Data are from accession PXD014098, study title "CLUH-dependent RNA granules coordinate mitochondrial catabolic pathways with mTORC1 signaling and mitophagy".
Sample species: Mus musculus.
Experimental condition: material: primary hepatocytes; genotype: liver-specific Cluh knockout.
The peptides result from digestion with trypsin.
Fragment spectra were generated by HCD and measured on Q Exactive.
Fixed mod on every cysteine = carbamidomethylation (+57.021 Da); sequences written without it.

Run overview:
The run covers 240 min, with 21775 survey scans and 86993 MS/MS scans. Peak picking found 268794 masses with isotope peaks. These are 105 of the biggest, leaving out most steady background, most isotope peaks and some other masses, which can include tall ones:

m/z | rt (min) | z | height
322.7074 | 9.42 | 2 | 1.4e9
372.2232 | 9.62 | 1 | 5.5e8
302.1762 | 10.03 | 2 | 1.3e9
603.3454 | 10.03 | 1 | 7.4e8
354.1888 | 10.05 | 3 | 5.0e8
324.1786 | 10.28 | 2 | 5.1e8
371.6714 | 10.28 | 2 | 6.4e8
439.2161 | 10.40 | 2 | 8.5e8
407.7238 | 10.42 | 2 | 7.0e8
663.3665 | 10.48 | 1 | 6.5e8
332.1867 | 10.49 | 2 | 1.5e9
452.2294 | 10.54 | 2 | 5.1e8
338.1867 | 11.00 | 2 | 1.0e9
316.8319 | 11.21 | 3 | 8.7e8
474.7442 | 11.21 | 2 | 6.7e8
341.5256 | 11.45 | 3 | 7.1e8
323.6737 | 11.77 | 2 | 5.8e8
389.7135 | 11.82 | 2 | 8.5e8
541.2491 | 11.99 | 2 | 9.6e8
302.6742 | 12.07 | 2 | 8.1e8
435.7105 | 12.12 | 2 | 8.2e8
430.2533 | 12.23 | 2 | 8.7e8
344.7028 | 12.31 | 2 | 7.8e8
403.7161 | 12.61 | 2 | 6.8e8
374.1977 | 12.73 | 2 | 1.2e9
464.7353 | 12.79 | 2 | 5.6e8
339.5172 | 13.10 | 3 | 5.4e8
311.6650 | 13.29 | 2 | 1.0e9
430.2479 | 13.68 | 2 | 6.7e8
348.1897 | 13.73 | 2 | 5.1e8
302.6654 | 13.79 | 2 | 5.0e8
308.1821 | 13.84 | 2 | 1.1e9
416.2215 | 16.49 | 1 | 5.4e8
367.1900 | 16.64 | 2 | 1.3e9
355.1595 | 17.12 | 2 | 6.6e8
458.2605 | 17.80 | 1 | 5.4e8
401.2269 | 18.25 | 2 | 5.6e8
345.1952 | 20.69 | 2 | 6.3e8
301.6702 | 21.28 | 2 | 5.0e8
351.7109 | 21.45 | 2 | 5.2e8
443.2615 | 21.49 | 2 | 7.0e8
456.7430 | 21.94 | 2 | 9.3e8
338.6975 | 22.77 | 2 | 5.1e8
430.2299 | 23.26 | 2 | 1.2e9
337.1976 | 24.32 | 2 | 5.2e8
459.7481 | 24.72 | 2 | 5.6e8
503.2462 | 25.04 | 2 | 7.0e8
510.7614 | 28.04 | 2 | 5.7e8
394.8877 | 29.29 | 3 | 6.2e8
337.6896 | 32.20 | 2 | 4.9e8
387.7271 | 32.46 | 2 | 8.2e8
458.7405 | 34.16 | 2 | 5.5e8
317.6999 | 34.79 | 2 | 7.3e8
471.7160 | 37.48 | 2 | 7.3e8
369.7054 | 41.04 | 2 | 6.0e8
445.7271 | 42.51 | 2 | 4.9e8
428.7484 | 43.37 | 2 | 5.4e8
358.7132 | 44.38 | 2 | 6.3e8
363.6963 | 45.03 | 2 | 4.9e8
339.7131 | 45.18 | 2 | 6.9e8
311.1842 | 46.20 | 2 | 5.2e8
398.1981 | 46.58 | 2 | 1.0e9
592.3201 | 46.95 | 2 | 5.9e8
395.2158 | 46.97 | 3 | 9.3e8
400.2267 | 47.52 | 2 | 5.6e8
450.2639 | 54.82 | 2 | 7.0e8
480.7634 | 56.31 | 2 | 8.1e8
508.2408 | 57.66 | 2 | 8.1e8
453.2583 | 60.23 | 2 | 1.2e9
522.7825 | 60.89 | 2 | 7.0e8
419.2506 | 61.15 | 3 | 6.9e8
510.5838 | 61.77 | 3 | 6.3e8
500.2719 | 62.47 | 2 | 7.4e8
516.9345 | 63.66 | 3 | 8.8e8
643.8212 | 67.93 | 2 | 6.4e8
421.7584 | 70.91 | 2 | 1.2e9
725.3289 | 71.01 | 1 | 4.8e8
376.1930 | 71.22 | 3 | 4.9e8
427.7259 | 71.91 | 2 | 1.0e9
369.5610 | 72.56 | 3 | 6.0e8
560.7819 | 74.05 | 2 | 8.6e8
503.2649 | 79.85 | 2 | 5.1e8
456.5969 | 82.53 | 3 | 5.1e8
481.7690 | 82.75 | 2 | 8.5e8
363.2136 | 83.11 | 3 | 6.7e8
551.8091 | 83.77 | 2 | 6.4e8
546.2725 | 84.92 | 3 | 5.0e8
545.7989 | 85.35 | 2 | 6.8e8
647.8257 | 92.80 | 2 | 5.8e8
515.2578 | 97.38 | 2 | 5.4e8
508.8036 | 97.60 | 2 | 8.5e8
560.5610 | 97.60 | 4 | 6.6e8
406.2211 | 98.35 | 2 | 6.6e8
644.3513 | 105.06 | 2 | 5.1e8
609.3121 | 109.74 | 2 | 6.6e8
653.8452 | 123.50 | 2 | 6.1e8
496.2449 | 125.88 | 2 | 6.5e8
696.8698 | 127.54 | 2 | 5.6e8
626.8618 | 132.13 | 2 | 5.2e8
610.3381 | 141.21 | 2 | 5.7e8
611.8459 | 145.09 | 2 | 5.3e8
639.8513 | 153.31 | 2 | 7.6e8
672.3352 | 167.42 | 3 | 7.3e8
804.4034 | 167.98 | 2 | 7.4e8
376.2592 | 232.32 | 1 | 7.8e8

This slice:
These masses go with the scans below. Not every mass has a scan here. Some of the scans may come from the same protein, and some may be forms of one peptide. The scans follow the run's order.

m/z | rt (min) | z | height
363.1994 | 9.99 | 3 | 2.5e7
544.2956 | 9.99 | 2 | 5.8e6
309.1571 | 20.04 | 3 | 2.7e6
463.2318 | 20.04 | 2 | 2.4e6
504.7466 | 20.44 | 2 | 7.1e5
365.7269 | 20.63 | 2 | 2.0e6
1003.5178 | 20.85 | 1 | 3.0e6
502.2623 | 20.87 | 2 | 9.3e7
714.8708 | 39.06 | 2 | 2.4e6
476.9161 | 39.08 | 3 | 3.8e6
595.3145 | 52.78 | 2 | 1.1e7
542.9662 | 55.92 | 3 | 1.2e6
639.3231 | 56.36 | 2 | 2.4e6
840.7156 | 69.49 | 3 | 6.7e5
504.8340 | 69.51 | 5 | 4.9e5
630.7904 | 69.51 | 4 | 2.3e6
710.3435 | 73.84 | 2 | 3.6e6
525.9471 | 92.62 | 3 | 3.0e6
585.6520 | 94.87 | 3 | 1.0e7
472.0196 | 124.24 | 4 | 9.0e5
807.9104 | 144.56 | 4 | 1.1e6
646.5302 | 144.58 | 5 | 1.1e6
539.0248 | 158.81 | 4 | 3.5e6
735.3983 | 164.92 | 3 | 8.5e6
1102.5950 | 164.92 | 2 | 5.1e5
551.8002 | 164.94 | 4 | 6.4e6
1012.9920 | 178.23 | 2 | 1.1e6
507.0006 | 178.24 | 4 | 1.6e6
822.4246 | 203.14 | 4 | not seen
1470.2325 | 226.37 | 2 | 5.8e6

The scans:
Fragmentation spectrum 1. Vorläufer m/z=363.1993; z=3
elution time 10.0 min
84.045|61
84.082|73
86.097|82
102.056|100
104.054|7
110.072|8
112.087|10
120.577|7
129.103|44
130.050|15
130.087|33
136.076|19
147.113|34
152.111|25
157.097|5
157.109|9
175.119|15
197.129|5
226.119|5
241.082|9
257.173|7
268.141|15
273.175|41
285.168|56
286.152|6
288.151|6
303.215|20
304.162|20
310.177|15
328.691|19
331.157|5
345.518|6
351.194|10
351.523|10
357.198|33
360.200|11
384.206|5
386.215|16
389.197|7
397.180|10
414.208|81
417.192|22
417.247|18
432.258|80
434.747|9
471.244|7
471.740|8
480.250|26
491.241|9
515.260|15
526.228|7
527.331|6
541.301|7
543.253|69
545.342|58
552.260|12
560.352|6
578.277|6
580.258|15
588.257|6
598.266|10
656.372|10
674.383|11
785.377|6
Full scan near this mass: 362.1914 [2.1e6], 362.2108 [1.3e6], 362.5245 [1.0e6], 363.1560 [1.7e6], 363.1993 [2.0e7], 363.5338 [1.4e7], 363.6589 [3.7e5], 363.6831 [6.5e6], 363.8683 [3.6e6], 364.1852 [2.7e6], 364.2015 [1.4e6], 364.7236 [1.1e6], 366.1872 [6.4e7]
Possible peptides:
1. RQEELERK (confidence 99%)
Protein: Secretory carrier-associated membrane protein 1 (Scamp1, Q8K021)
Labelled peaks: 147.113 -> y1+, 303.215 -> y2+, 152.111 -> y2++, 432.258 -> y3+, 545.342 -> y4+, 273.175 -> y4++, 674.383 -> y5+, 285.168 -> b2+, 414.208 -> b3+, 543.253 -> b4+, 785.377 -> b6+, 471.244 -> b7++, 129.103 -> y1-H2O+, 130.087 -> y1-NH3+, 527.331 -> y4-H2O+, 656.372 -> y5-H2O+, 328.691 -> y5-H2O++, 268.141 -> b2-NH3+, 397.180 -> b3-NH3+, 526.228 -> b4-NH3+, 257.173 -> a2+, 386.215 -> a3+, 515.260 -> a4+, 357.198 -> parent-H2O+++, 286.152 -> internal-ER, 84.045 -> immonium E-H2O, 84.082 -> immonium K-NH3, 86.097 -> immonium L/I, 102.056 -> immonium E, 112.087 -> immonium R-NH3

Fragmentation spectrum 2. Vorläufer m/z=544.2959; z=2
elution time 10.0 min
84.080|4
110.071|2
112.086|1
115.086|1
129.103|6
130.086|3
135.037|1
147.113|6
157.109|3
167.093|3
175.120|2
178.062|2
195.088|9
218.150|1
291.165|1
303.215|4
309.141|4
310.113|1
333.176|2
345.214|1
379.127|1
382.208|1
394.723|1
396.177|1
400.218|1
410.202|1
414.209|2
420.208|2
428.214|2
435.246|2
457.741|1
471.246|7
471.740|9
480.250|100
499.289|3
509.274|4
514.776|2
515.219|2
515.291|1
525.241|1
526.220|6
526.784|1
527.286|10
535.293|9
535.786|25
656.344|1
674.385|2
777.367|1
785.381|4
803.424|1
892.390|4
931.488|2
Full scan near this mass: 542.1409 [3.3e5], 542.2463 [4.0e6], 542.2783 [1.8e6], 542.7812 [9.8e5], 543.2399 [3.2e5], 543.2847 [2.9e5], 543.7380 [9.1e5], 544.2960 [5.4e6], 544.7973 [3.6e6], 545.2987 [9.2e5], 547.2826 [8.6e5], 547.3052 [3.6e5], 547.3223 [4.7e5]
Same neutral mass as scan 1, at another charge and at about the same time. Shared peaks include that scan's b3+, b6+, b7++, y1+, y2+ and y5+.
Possible peptides:
1. RQEELERK (confidence 99%)
Protein: Secretory carrier-associated membrane protein 1 (Scamp1, Q8K021)
Labelled peaks: 147.113 -> y1+, 303.215 -> y2+, 674.385 -> y5+, 803.424 -> y6+, 931.488 -> y7+, 414.209 -> b3+, 656.344 -> b5+, 785.381 -> b6+, 471.246 -> b7++, 129.103 -> y1-H2O+, 130.086 -> y1-NH3+, 525.241 -> b4-H2O+, 535.293 -> parent-H2O++, 535.786 -> parent-NH3++, 84.080 -> immonium K-NH3, 112.086 -> immonium R-NH3

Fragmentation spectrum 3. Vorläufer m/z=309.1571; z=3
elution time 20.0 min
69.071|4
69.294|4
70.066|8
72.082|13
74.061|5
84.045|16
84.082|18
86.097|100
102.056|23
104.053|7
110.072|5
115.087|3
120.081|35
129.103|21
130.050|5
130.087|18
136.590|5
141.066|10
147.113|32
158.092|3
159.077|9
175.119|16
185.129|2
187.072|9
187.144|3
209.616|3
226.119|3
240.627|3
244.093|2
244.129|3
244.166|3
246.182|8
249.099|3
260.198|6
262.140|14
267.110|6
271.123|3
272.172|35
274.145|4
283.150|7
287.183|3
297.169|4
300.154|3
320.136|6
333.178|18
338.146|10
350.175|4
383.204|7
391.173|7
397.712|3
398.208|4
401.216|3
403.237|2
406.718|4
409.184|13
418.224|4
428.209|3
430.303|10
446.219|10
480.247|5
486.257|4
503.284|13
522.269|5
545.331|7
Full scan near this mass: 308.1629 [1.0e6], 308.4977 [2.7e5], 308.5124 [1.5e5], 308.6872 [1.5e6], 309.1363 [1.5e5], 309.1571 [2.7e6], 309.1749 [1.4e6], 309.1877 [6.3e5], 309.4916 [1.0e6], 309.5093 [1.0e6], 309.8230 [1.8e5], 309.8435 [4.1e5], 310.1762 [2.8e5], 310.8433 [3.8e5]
Possible peptides:
1. MRGTFADK (confidence 99%)
Protein: U2 small nuclear ribonucleoprotein B'' (Snrpb2, Q9CQI7)
Labelled peaks: 147.113 -> y1+, 74.061 -> y1++, 262.140 -> y2+, 333.178 -> y3+, 480.247 -> y4+, 240.627 -> y4++, 397.712 -> y7++, 446.219 -> b4+, 129.103 -> y1-H2O+, 130.087 -> y1-NH3+, 244.129 -> y2-H2O+, 271.123 -> b2-NH3+, 428.209 -> b4-H2O+, 418.224 -> a4+, 84.082 -> immonium K-NH3, 104.053 -> immonium M, 120.081 -> immonium F
Another precursor seems to contribute: EHAALEPR/3 at m/z 308.16, with 175.119 -> y1+, 267.110 -> b2+, 272.172 -> y2+, 338.146 -> b3+, 401.216 -> y3+, 409.184 -> b4+, 522.269 -> b5+

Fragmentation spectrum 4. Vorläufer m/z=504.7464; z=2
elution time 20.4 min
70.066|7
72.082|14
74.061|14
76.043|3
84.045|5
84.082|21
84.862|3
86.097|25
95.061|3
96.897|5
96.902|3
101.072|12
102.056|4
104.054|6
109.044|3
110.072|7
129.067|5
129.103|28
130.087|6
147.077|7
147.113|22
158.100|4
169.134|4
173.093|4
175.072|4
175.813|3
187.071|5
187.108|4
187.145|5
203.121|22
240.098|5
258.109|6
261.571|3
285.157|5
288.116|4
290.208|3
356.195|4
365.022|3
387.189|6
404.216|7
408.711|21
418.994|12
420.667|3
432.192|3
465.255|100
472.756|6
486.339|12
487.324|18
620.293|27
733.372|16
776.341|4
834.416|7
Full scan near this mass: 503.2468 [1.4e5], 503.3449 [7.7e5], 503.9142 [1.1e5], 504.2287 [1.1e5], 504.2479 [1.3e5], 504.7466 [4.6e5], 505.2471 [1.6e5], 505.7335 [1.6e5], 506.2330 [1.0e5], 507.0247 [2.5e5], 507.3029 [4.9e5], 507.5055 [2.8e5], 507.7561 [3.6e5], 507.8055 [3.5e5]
Possible peptides:
1. SSTLTDEGAK (confidence 99%)
Protein: AT-rich interactive domain-containing protein 1A (Arid1a, A2BH40)
Labelled peaks: 147.113 -> y1+, 404.216 -> y4+, 620.293 -> y6+, 733.372 -> y7+, 834.416 -> y8+, 175.072 -> b2+, 129.103 -> y1-H2O+, 130.087 -> y1-NH3+, 387.189 -> y4-NH3+, 408.711 -> y8-H2O++, 258.109 -> b3-H2O+, 147.077 -> a2+, 74.061 -> immonium T, 84.045 -> immonium E-H2O, 84.082 -> immonium K-NH3, 86.097 -> immonium L/I, 102.056 -> immonium E

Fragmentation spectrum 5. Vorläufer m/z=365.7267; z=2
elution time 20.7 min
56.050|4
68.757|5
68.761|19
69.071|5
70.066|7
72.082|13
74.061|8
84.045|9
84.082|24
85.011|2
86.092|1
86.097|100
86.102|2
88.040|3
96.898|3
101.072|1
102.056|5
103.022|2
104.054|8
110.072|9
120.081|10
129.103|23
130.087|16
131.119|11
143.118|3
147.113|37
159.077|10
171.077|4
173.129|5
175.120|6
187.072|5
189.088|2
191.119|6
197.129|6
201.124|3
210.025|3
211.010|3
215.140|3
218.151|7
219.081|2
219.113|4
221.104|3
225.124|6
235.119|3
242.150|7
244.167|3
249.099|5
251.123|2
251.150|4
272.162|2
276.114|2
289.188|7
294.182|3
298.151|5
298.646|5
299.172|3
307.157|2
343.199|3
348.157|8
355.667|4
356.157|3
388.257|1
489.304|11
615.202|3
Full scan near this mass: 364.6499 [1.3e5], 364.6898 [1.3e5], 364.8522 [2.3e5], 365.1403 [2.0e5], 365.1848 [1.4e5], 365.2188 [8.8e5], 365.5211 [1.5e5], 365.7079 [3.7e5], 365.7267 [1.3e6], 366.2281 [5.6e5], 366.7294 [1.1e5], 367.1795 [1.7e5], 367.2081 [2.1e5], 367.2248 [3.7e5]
Possible peptides:
1. IQTVAAK (confidence 98%)
Protein: Cullin-3 (Cul3, Q9JLV5)
Labelled peaks: 147.113 -> y1+, 218.151 -> y2+, 289.188 -> y3+, 388.257 -> y4+, 489.304 -> y5+, 242.150 -> b2+, 343.199 -> b3+, 129.103 -> y1-H2O+, 130.087 -> y1-NH3+, 201.124 -> y2-NH3+, 272.162 -> y3-NH3+, 225.124 -> b2-NH3+, 72.082 -> immonium V, 74.061 -> immonium T, 84.045 -> immonium Q-NH3, 84.082 -> immonium K-NH3, 86.097 -> immonium L/I, 101.072 -> immonium Q

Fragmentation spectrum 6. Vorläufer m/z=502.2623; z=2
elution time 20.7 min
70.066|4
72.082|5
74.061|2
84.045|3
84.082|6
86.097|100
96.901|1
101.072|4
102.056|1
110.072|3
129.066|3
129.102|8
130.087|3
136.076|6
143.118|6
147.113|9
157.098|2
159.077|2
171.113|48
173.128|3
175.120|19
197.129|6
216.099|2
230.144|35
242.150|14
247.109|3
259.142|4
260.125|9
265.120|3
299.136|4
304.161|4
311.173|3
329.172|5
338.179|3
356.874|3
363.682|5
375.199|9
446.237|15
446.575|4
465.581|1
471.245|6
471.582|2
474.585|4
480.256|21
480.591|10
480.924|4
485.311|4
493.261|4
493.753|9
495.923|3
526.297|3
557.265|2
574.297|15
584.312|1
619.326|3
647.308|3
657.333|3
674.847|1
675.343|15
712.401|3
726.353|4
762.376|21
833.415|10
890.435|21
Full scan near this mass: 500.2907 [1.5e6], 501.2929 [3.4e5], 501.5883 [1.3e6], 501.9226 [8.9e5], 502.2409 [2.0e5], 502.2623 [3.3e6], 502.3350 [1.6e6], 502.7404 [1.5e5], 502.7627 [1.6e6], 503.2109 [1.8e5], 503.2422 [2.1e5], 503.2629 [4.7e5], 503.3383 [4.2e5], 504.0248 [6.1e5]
Possible peptides:
1. LGASEKNER (confidence 99%)
Protein: DnaJ homolog subfamily C member 1 (Dnajc1, Q61712)
Labelled peaks: 175.120 -> y1+, 304.161 -> y2+, 675.343 -> y5+, 338.179 -> y5++, 762.376 -> y6+, 833.415 -> y7+, 890.435 -> y8+, 171.113 -> b2+, 242.150 -> b3+, 657.333 -> y5-H2O+, 329.172 -> y5-H2O++, 311.173 -> b4-H2O+, 143.118 -> a2+, 493.261 -> parent-H2O++, 493.753 -> parent-NH3++, 101.072 -> internal-GA-CO, 129.066 -> internal-GA, 159.077 -> internal-AS, 216.099 -> internal-GAS, 84.045 -> immonium E-H2O, 84.082 -> immonium K-NH3, 86.097 -> immonium L/I, 102.056 -> immonium E

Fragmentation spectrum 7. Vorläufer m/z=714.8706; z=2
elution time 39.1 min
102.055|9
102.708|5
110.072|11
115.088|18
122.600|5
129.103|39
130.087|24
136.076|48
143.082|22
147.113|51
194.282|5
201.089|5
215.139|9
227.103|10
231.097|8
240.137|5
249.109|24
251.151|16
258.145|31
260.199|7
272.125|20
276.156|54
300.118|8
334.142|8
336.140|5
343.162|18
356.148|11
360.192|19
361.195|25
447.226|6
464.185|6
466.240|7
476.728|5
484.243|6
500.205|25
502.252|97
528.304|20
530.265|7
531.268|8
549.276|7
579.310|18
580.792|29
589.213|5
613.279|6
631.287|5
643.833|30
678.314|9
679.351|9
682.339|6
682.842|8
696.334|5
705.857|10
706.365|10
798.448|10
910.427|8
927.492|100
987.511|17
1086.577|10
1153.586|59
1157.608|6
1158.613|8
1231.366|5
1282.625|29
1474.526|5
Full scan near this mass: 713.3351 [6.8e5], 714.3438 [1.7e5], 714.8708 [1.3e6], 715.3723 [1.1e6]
Possible peptides:
1. AAEAVTRVEPEEK (confidence 99%)
Protein: DnaJ homolog subfamily C member 1 (Dnajc1, Q61712)
Labelled peaks: 147.113 -> y1+, 276.156 -> y2+, 502.252 -> y4+, 631.287 -> y5+, 987.511 -> y8+, 1086.577 -> y9+, 1157.608 -> y10+, 579.310 -> y10++, 643.833 -> y11++, 679.351 -> y12++, 143.082 -> b2+, 272.125 -> b3+, 343.162 -> b4+, 798.448 -> b8+, 927.492 -> b9+, 1153.586 -> b11+, 1282.625 -> b12+, 129.103 -> y1-H2O+, 130.087 -> y1-NH3+, 258.145 -> y2-H2O+, 484.243 -> y4-H2O+, 613.279 -> y5-H2O+, 115.088 -> a2+, 705.857 -> parent-H2O++, 706.365 -> parent-NH3++, 201.089 -> internal-AE, 227.103 -> internal-EP, 356.148 -> internal-EPE, 102.055 -> immonium E, 1158.613 -> y10+ isotope

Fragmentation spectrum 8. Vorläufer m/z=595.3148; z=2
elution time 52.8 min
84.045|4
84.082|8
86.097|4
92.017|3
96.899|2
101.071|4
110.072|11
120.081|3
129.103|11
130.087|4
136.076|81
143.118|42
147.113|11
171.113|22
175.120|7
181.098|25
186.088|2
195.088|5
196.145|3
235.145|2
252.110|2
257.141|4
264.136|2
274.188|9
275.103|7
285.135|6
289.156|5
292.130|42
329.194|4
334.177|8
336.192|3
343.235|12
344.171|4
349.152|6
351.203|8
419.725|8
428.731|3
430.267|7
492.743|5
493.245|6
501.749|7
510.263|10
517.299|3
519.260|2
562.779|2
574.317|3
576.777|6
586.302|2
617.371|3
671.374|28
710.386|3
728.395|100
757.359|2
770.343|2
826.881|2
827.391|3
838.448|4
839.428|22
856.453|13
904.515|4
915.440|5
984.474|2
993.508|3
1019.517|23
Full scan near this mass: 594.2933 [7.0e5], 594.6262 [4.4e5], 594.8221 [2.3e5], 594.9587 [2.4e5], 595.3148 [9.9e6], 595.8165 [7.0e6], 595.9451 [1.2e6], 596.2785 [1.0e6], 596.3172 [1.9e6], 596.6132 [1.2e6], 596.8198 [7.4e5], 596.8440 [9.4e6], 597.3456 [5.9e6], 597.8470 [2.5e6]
Possible peptides:
1. AVYQGPGSSPVK (confidence 99%)
Protein: Catechol O-methyltransferase (Comt, O88587)
Labelled peaks: 147.113 -> y1+, 343.235 -> y3+, 430.267 -> y4+, 517.299 -> y5+, 574.317 -> y6+, 671.374 -> y7+, 336.192 -> y7++, 728.395 -> y8+, 856.453 -> y9+, 428.731 -> y9++, 1019.517 -> y10+, 510.263 -> y10++, 171.113 -> b2+, 334.177 -> b3+, 519.260 -> b5+, 129.103 -> y1-H2O+, 130.087 -> y1-NH3+, 710.386 -> y8-H2O+, 838.448 -> y9-H2O+, 839.428 -> y9-NH3+, 419.725 -> y9-H2O++, 501.749 -> y10-NH3++, 143.118 -> a2+, 186.088 -> internal-QG, 264.136 -> internal-YQ-CO, 292.130 -> internal-YQ, 349.152 -> internal-YQG, 84.045 -> immonium Q-NH3, 84.082 -> immonium K-NH3, 101.071 -> immonium Q, 136.076 -> immonium Y

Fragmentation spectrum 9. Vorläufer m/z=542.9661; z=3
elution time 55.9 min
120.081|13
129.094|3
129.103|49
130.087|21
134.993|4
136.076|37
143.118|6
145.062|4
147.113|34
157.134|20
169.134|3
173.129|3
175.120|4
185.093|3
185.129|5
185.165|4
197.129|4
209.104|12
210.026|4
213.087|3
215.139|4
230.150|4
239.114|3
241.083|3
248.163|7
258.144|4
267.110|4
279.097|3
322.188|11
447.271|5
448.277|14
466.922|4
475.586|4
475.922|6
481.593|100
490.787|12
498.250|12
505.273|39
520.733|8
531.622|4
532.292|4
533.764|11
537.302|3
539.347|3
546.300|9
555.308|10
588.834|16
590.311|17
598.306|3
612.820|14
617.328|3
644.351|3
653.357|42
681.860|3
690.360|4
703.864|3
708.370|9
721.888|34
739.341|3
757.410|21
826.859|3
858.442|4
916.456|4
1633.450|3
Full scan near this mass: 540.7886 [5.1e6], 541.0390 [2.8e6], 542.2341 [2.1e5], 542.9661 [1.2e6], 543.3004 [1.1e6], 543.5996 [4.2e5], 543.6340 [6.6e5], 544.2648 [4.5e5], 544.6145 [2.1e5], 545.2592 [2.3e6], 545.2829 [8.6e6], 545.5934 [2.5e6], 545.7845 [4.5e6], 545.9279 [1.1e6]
Possible peptides:
1. IAHELGRSVTDVTTK (confidence 99%)
Protein: DnaJ homolog subfamily C member 1 (Dnajc1, Q61712)
Labelled peaks: 147.113 -> y1+, 248.163 -> y2+, 448.277 -> y4+, 532.292 -> y10++, 588.834 -> y11++, 653.357 -> y12++, 721.888 -> y13++, 481.593 -> y13+++, 757.410 -> y14++, 505.273 -> y14+++, 185.129 -> b2+, 322.188 -> b3+, 590.311 -> b11++, 129.103 -> y1-H2O+, 130.087 -> y1-NH3+, 230.150 -> y2-H2O+, 644.351 -> y12-H2O++, 546.300 -> b5-H2O+, 681.860 -> b13-NH3++, 157.134 -> a2+

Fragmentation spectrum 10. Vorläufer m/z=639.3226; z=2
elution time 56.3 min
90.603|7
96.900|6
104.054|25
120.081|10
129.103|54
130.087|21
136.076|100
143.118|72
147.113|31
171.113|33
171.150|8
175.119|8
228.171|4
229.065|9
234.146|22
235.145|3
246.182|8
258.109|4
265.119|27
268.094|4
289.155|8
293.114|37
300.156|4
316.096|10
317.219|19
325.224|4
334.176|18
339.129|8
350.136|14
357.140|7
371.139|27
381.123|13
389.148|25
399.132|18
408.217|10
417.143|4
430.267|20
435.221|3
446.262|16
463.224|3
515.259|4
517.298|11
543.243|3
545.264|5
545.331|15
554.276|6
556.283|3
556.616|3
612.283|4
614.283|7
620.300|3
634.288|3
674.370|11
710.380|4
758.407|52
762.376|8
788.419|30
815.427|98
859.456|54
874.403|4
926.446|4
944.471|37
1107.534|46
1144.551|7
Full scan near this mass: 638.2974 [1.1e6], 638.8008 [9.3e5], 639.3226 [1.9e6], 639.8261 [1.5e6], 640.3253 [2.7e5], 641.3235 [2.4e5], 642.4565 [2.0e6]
Against scan 8, the neutral mass is about 88.02 Da heavier. Shared peaks include that scan's b2+ and b3+. Moved by the same mass, divided by the ion's charge: scan 8's y9+ to 944.471 (y10+ here), y10+ to 1107.534 (y11+ here), y10++ to 554.276 (y11++ here).
Possible peptides:
1. AVYQ[+0.9840]GPGSSPVKS (confidence 99%)
Protein: Catechol O-methyltransferase (Comt, O88587)
Labelled peaks: 234.146 -> y2+, 430.267 -> y4+, 517.298 -> y5+, 758.407 -> y8+, 815.427 -> y9+, 408.217 -> y9++, 944.471 -> y10+, 1107.534 -> y11+, 554.276 -> y11++, 171.113 -> b2+, 334.176 -> b3+, 463.224 -> b4+, 545.264 -> y11-H2O++, 143.118 -> a2+, 228.171 -> internal-VK, 265.119 -> internal-YQ[+0.9840]-CO, 293.114 -> internal-YQ[+0.9840], 325.224 -> internal-PVK, 350.136 -> internal-YQ[+0.9840]G, 136.076 -> immonium Y

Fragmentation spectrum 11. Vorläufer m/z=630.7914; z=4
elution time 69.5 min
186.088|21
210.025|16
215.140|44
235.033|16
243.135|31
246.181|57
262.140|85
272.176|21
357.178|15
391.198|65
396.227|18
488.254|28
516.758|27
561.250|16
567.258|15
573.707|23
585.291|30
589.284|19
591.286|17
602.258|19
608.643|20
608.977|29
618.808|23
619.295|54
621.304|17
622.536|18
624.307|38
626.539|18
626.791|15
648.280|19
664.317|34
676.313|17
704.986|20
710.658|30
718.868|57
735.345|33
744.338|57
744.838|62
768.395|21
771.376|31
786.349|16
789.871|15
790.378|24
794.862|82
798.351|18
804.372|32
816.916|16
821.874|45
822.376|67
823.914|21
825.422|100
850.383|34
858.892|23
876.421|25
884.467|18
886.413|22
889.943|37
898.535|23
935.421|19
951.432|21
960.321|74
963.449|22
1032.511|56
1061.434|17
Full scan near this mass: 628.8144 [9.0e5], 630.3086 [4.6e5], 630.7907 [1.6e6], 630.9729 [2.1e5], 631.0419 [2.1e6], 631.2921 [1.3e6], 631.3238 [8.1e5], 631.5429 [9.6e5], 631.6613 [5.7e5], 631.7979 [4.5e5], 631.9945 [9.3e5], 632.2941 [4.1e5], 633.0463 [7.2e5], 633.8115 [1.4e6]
Possible peptides:
1. KFDPMGQQTCSAHPARFSPDDK (confidence 99%)
Protein: H/ACA ribonucleoprotein complex subunit 3 (Nop10, Q9CQS2)
Labelled peaks: 262.140 -> y2+, 561.250 -> y5+, 1032.511 -> y9+, 516.758 -> y9++, 585.291 -> y10++, 664.317 -> y12++, 744.338 -> y13++, 794.862 -> y14++, 858.892 -> y15++, 951.432 -> y17++, 710.658 -> y19+++, 391.198 -> b3+, 488.254 -> b4+, 619.295 -> b5+, 676.313 -> b6+, 804.372 -> b7+, 850.383 -> y15-NH3++, 626.539 -> parent-NH3++++, 626.791 -> parent-NH3++++ isotope, 744.838 -> y13++ isotope

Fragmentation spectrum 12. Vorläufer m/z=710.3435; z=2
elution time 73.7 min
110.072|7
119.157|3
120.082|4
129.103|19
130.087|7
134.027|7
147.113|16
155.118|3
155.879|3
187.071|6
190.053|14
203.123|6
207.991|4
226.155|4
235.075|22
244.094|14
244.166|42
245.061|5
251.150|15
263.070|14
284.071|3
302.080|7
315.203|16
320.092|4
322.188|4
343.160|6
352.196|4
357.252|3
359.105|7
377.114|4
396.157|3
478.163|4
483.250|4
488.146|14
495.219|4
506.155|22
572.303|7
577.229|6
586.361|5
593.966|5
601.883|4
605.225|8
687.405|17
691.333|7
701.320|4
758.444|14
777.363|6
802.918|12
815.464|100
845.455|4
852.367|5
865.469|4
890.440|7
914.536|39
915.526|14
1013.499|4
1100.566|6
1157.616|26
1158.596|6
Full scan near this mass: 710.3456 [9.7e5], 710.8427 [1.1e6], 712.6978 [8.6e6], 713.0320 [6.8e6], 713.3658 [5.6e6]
Possible peptides: no peptide assigned

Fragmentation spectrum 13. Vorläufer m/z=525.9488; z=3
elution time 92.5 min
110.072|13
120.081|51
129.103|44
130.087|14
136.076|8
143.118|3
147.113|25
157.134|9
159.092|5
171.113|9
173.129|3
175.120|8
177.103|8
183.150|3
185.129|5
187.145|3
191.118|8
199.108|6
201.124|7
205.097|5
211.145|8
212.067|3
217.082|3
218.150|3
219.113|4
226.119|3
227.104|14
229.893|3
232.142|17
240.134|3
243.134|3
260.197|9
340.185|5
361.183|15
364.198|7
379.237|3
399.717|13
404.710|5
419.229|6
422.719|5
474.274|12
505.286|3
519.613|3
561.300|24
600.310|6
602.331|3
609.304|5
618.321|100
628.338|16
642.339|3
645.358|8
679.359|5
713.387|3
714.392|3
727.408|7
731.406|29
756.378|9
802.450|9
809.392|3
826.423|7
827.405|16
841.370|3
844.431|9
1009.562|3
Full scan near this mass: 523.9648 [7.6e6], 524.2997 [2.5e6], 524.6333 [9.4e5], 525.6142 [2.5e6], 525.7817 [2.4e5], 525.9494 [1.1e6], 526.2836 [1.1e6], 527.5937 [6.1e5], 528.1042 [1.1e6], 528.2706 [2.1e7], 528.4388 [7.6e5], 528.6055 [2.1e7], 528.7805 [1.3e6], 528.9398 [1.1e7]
Possible peptides: unassigned

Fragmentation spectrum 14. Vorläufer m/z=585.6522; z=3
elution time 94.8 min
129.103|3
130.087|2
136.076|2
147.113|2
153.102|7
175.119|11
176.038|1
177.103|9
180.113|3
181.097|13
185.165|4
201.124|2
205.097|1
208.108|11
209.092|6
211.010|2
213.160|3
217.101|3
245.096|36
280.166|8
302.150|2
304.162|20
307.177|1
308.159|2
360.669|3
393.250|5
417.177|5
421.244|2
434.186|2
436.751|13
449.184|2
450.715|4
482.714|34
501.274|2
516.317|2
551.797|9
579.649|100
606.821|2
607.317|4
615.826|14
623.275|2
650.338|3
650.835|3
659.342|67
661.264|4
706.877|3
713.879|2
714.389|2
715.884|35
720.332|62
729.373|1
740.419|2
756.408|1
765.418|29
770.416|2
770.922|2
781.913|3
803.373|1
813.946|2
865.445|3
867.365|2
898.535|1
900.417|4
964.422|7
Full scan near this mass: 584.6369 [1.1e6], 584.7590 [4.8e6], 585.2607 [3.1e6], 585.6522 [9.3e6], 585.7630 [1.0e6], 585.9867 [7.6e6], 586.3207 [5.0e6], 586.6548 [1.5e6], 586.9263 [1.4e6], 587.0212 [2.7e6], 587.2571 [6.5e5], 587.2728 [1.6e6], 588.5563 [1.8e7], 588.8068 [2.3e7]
Possible peptides:
1. QPVLSQTEARELVER (confidence 99%)
Protein: Proteasome subunit beta type-4 (Psmb4, P99026)
Labelled peaks: 175.119 -> y1+, 304.162 -> y2+, 516.317 -> y4+, 436.751 -> y7++, 501.274 -> y8++, 551.797 -> y9++, 615.826 -> y10++, 659.342 -> y11++, 715.884 -> y12++, 765.418 -> y13++, 813.946 -> y14++, 606.821 -> y10-H2O++, 607.317 -> y10-NH3++, 650.338 -> y11-H2O++, 650.835 -> y11-NH3++, 706.877 -> y12-H2O++, 756.408 -> y13-H2O++, 208.108 -> b2-H2O+, 209.092 -> b2-NH3+, 307.177 -> b3-H2O+, 308.159 -> b3-NH3+, 421.244 -> b4-NH3+, 865.445 -> b8-H2O+, 781.913 -> b14-H2O++, 579.649 -> parent-H2O+++, 185.165 -> internal-VL-CO, 201.124 -> internal-LS, 213.160 -> internal-VL
Another precursor seems to contribute: GFPM[+15.9949]PGFDER/2 at m/z 584.76, with 205.097 -> b2+, 302.150 -> b3+, 449.184 -> b4+, 623.275 -> y5+, 720.332 -> y6+, 867.365 -> y7+, 964.422 -> y8+

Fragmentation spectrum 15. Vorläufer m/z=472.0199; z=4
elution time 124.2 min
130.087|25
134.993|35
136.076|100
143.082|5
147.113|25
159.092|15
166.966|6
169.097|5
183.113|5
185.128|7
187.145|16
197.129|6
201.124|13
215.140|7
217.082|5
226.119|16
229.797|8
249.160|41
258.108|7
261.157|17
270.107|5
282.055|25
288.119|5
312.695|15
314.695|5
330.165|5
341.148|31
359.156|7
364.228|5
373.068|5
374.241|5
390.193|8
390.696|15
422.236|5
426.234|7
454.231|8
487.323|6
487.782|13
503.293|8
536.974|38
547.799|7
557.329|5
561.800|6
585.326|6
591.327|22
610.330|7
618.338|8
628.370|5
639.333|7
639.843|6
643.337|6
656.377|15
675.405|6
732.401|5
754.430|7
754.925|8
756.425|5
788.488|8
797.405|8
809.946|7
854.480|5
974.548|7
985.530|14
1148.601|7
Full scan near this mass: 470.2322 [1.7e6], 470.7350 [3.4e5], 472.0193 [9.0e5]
Possible peptides:
1. LYTGLREVVTEHLINK (confidence 99%)
Protein: Cullin-3 (Cul3, Q9JLV5)
Labelled peaks: 147.113 -> y1+, 261.157 -> y2+, 374.241 -> y3+, 487.323 -> y4+, 312.695 -> y5++, 854.480 -> y7+, 591.327 -> y10++, 754.430 -> y13++, 503.293 -> y13+++, 536.974 -> y14+++, 756.425 -> b13++, 130.087 -> y1-NH3+, 249.160 -> a2+, 183.113 -> internal-VT-H2O, 201.124 -> internal-VT, 330.165 -> internal-VTE, 136.076 -> immonium Y, 754.925 -> y13++ isotope

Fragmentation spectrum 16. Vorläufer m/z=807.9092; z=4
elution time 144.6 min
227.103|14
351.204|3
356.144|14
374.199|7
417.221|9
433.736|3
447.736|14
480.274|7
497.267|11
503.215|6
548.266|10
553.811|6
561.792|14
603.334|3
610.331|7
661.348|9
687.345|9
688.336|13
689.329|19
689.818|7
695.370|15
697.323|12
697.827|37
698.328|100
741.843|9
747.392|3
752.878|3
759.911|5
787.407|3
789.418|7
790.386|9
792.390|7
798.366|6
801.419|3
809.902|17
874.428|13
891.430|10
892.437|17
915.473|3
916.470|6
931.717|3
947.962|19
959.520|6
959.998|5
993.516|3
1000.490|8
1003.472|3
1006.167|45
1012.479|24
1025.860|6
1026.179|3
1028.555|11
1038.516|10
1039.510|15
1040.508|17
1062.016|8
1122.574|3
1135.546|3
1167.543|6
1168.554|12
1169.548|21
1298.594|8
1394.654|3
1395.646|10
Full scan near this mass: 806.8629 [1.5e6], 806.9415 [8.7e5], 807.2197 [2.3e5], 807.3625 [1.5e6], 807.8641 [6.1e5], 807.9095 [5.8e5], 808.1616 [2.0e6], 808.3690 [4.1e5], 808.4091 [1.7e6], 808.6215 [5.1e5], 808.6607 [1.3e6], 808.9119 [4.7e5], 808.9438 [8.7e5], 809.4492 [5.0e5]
Possible peptides:
1. LVPGRHDIAFVEFENDGQAGAARDALQGFK (confidence 90%)
Protein: U2 small nuclear ribonucleoprotein B'' (Snrpb2, Q9CQI7)
Labelled peaks: 351.204 -> y3+, 695.370 -> y14++, 752.878 -> y15++, 809.902 -> y16++, 874.428 -> y17++, 947.962 -> y18++, 1012.479 -> y19++, 1062.016 -> y20++, 1135.546 -> y21++, 1006.167 -> y28+++, 480.274 -> b9++, 553.811 -> b10++, 603.334 -> b11++, 1003.472 -> y19-H2O++, 1039.510 -> b19-H2O++
Another precursor seems to contribute: MSPEEFTEIMNQR/2 at m/z 806.36, with 417.221 -> y3+, 548.266 -> y4+, 661.348 -> y5+, 790.386 -> y6+, 1167.543 -> y9+

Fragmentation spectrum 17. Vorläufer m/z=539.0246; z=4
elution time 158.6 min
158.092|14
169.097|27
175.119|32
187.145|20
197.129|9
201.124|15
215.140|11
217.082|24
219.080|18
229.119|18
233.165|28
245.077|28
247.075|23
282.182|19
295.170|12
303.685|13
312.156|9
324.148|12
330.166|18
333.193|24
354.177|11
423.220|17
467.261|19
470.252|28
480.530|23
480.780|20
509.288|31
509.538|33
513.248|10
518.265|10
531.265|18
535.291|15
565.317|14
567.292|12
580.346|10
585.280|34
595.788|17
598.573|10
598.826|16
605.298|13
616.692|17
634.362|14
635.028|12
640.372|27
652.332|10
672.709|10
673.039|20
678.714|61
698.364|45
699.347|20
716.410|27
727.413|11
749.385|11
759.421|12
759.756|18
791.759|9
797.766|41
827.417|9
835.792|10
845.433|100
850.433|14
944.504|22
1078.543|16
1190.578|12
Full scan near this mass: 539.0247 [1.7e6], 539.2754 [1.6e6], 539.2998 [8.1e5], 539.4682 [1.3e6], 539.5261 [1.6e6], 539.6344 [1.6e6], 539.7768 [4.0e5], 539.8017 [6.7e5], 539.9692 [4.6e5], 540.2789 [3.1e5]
Possible peptides:
1. KKYDVDTLDMVFLDHWK (confidence 99%)
Protein: Catechol O-methyltransferase (Comt, O88587)
Labelled peaks: 333.193 -> y2+, 470.252 -> y3+, 585.280 -> y4+, 698.364 -> y5+, 845.433 -> y6+, 423.220 -> y6++, 944.504 -> y7+, 1190.578 -> y9+, 595.788 -> y9++, 652.332 -> y10++, 535.291 -> b4+, 634.362 -> b5+, 749.385 -> b6+, 850.433 -> b7+, 1078.543 -> b9+, 605.298 -> b10++, 827.417 -> y6-H2O+, 518.265 -> b4-NH3+, 531.265 -> b9-NH3++, 312.156 -> internal-DTL-H2O, 330.166 -> internal-DTL, 513.248 -> internal-FLDH

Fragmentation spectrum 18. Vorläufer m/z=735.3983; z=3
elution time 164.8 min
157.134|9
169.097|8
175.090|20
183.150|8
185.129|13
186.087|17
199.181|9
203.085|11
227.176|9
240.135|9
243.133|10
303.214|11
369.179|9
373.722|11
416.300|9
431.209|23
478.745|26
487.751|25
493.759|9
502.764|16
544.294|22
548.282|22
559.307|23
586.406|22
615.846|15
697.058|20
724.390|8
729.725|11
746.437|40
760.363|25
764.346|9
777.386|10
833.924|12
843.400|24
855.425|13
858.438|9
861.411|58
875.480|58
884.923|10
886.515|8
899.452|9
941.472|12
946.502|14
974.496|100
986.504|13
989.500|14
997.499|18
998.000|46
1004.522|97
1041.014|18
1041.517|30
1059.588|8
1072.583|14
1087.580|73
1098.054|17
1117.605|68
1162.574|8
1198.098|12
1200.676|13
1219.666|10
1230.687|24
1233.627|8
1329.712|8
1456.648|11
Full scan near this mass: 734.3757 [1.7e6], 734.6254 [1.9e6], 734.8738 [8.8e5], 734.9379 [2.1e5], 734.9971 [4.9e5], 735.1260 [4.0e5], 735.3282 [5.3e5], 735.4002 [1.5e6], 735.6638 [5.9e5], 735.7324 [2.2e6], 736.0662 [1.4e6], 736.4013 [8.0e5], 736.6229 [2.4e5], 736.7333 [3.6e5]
Possible peptides:
1. DRYLPDTLLLEECGLLRK (confidence 99%)
Protein: Catechol O-methyltransferase (Comt, O88587)
Labelled peaks: 303.214 -> y2+, 416.300 -> y3+, 586.406 -> y5+, 746.437 -> y6+, 373.722 -> y6++, 875.480 -> y7+, 1004.522 -> y8+, 502.764 -> y8++, 1117.605 -> y9+, 559.307 -> y9++, 1230.687 -> y10+, 615.846 -> y10++, 697.058 -> y17+++, 548.282 -> b4+, 760.363 -> b6+, 861.411 -> b7+, 431.209 -> b7++, 974.496 -> b8+, 487.751 -> b8++, 1087.580 -> b9+, 544.294 -> b9++, 1200.676 -> b10+, 1329.712 -> b11+, 986.504 -> y8-H2O+, 493.759 -> y8-H2O++, 843.400 -> b7-H2O+, 478.745 -> b8-H2O++, 946.502 -> a8+, 1059.588 -> a9+, 729.725 -> parent-NH3+++, 199.181 -> internal-LL-CO, 227.176 -> internal-LL, 243.133 -> internal-LE

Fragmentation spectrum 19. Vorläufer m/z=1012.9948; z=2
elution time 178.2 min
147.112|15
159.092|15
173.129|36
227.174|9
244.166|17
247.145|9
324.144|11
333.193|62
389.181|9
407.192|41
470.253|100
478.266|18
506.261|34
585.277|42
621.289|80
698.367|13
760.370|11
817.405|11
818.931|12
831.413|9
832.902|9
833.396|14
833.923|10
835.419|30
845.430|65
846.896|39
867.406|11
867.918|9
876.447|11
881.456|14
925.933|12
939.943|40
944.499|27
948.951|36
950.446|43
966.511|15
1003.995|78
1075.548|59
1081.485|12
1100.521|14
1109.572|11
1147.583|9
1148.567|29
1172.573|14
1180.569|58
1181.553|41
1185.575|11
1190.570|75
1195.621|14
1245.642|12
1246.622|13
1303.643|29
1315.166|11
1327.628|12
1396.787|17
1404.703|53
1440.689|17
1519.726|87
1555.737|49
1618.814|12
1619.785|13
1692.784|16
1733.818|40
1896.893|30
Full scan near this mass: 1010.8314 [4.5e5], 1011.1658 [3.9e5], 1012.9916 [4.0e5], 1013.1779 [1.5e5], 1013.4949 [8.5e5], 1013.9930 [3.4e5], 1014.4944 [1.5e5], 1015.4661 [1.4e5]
Relative to scan 17, this peptide measures about 128.09 Da lighter. Recurring here: scan 17's y2+, y3+, y4+, y5+, y6+, y7+ and y9+. Shifted by that mass: that scan's b4+ to 407.192 (b3+ here), b5+ to 506.261 (b4+ here), b6+ to 621.289 (b5+ here), b9+ to 950.446 (b8+ here).
Possible peptides:
1. KYDVDTLDMVFLDHWK (confidence 99%)
Protein: Catechol O-methyltransferase (Comt, O88587)
Labelled peaks: 147.112 -> y1+, 333.193 -> y2+, 470.253 -> y3+, 585.277 -> y4+, 698.367 -> y5+, 845.430 -> y6+, 944.499 -> y7+, 1075.548 -> y8+, 1190.570 -> y9+, 1303.643 -> y10+, 1404.703 -> y11+, 1519.726 -> y12+, 760.370 -> y12++, 1618.814 -> y13+, 1733.818 -> y14+, 867.406 -> y14++, 1896.893 -> y15+, 948.951 -> y15++, 407.192 -> b3+, 506.261 -> b4+, 621.289 -> b5+, 835.419 -> b7+, 950.446 -> b8+, 1081.485 -> b9+, 1180.569 -> b10+, 1327.628 -> b11+, 1440.689 -> b12+, 1555.737 -> b13+, 1692.784 -> b14+, 846.896 -> b14++, 939.943 -> b15++, 1172.573 -> y9-H2O+, 389.181 -> b3-H2O+, 817.405 -> b7-H2O+, 478.266 -> a4+, 1003.995 -> parent-H2O++, 247.145 -> internal-VF, 324.144 -> internal-HW, 159.092 -> immonium W

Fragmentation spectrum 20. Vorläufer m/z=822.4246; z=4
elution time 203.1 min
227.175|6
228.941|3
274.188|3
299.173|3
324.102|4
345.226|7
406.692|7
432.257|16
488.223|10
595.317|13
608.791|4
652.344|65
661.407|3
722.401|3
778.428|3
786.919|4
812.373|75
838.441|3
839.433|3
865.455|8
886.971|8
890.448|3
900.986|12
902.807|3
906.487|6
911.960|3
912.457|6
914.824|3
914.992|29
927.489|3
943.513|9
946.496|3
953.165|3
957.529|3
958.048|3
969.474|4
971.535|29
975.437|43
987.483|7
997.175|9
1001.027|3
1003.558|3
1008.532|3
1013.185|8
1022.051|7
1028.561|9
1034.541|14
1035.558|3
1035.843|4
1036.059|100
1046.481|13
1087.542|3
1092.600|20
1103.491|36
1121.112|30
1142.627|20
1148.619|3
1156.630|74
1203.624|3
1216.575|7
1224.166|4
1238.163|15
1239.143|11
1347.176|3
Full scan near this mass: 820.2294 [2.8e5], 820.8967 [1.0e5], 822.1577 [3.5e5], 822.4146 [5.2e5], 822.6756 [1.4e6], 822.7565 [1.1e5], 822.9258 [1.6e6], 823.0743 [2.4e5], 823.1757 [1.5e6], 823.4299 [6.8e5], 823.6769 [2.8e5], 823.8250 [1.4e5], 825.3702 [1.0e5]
Possible peptides:
1. GQIMDAVIREYRPSLVLELGAYCGYSAVR (confidence 99%)
Protein: Catechol O-methyltransferase (Comt, O88587)
Labelled peaks: 274.188 -> y2+, 345.226 -> y3+, 432.257 -> y4+, 595.317 -> y5+, 652.344 -> y6+, 812.373 -> y7+, 406.692 -> y7++, 975.437 -> y8+, 488.223 -> y8++, 1046.481 -> y9+, 1103.491 -> y10+, 1216.575 -> y11+, 608.791 -> y11++, 914.824 -> y24+++, 953.165 -> y25+++, 1034.541 -> y27+++, 299.173 -> b3+, 865.455 -> b15++, 914.992 -> b16++, 971.535 -> b17++, 1036.059 -> b18++, 1092.600 -> b19++, 1121.112 -> b20++, 1156.630 -> b21++, 1238.163 -> b22++, 906.487 -> b16-NH3++, 324.102 -> internal-YC

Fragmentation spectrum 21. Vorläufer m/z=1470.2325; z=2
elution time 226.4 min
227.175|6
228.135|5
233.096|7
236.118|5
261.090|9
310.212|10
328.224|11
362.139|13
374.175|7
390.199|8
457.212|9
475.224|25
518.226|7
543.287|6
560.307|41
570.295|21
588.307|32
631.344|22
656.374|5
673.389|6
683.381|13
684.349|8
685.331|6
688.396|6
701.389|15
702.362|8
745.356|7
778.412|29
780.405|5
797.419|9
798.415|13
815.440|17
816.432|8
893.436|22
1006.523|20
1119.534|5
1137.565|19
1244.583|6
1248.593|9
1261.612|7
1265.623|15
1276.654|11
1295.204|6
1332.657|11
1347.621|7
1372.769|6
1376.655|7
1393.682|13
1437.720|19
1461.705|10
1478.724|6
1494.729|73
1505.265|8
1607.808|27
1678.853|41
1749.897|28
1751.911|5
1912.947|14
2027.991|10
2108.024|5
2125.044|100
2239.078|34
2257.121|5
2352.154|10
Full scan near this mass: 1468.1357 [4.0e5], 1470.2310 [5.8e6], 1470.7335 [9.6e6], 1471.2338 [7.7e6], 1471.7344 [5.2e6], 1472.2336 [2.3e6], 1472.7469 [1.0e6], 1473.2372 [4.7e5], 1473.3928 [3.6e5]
Possible peptides:
1. LLTMEINPDYAAITQQMLDFAGLQDK (confidence 99%)
Protein: Catechol O-methyltransferase (Comt, O88587)
Labelled peaks: 390.199 -> y3+, 560.307 -> y5+, 631.344 -> y6+, 778.412 -> y7+, 893.436 -> y8+, 1006.523 -> y9+, 1137.565 -> y10+, 1265.623 -> y11+, 1393.682 -> y12+, 1494.729 -> y13+, 1607.808 -> y14+, 1678.853 -> y15+, 1749.897 -> y16+, 1912.947 -> y17+, 2027.991 -> y18+, 2125.044 -> y19+, 2239.078 -> y20+, 2352.154 -> y21+, 227.175 -> b2+, 328.224 -> b3+, 588.307 -> b5+, 701.389 -> b6+, 815.440 -> b7+, 1261.612 -> b11+, 1332.657 -> b12+, 543.287 -> y5-NH3+, 1248.593 -> y11-NH3+, 1376.655 -> y12-NH3+, 2108.024 -> y19-NH3+, 310.212 -> b3-H2O+, 570.295 -> b5-H2O+, 683.381 -> b6-H2O+, 797.419 -> b7-H2O+, 798.415 -> b7-NH3+, 1244.583 -> b11-NH3+, 1461.705 -> parent-NH3++, 228.135 -> internal-IN, 233.096 -> internal-TM, 261.090 -> internal-ME, 362.139 -> internal-TME, 374.175 -> internal-MEI, 475.224 -> internal-LTME, 518.226 -> internal-PDYAA

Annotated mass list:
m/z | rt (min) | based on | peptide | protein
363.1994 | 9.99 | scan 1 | RQEELERK | Scamp1
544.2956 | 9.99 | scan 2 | RQEELERK | Scamp1
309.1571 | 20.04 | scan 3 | MRGTFADK | Snrpb2
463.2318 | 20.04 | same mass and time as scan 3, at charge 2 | MRGTFADK | Snrpb2
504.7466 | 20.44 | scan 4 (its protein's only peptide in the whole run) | SSTLTDEGAK | Arid1a (rests on one peptide)
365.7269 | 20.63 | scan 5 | IQTVAAK | Cul3
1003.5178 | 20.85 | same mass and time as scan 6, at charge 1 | LGASEKNER | Dnajc1
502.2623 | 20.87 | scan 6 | LGASEKNER | Dnajc1
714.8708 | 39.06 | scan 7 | AAEAVTRVEPEEK | Dnajc1
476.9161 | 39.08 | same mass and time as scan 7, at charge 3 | AAEAVTRVEPEEK | Dnajc1
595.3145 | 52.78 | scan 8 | AVYQGPGSSPVK | Comt
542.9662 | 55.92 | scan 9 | IAHELGRSVTDVTTK | Dnajc1
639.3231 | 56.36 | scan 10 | AVYQ[+0.9840]GPGSSPVKS | Comt
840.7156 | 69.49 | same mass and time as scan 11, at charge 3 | KFDPMGQQTCSAHPARFSPDDK | Nop10
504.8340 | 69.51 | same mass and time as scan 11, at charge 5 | KFDPMGQQTCSAHPARFSPDDK | Nop10
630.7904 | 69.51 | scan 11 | KFDPMGQQTCSAHPARFSPDDK | Nop10
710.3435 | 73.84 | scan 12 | not assigned | -
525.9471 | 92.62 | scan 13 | not assigned | -
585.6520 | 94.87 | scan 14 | QPVLSQTEARELVER | Psmb4
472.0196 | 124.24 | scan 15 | LYTGLREVVTEHLINK | Cul3
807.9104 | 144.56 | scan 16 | LVPGRHDIAFVEFENDGQAGAARDALQGFK | Snrpb2
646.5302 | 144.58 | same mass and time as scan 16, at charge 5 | LVPGRHDIAFVEFENDGQAGAARDALQGFK | Snrpb2
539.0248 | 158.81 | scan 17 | KKYDVDTLDMVFLDHWK | Comt
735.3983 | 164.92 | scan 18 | DRYLPDTLLLEECGLLRK | Comt
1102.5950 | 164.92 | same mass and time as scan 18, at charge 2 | DRYLPDTLLLEECGLLRK | Comt
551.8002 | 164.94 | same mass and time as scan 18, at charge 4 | DRYLPDTLLLEECGLLRK | Comt
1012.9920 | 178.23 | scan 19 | KYDVDTLDMVFLDHWK | Comt
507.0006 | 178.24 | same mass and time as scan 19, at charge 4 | KYDVDTLDMVFLDHWK | Comt
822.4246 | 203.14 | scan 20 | GQIMDAVIREYRPSLVLELGAYCGYSAVR | Comt
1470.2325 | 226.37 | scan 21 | LLTMEINPDYAAITQQMLDFAGLQDK | Comt

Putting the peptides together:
- Scans 3 and 16: 2 peptides of U2 small nuclear ribonucleoprotein B'' (Snrpb2, Q9CQI7). These scans cover residues 94-101 and 182-211 of its 225 residues.
- Scans 5 and 15: 2 peptides of Cullin-3 (Cul3, Q9JLV5). These scans cover residues 73-88 and 674-680 of its 768 residues.
- Scans 6, 7 and 9: 3 peptides of DnaJ homolog subfamily C member 1 (Dnajc1, Q61712). These scans cover residues 200-208, 354-368 and 448-460 of its 552 residues.
- Scans 8, 10, 17, 18, 19, 20 and 21: 7 peptides of Catechol O-methyltransferase (Comt, O88587). These scans cover residues 90-118, 129-154, 171-205 and 253-265 of its 265 residues.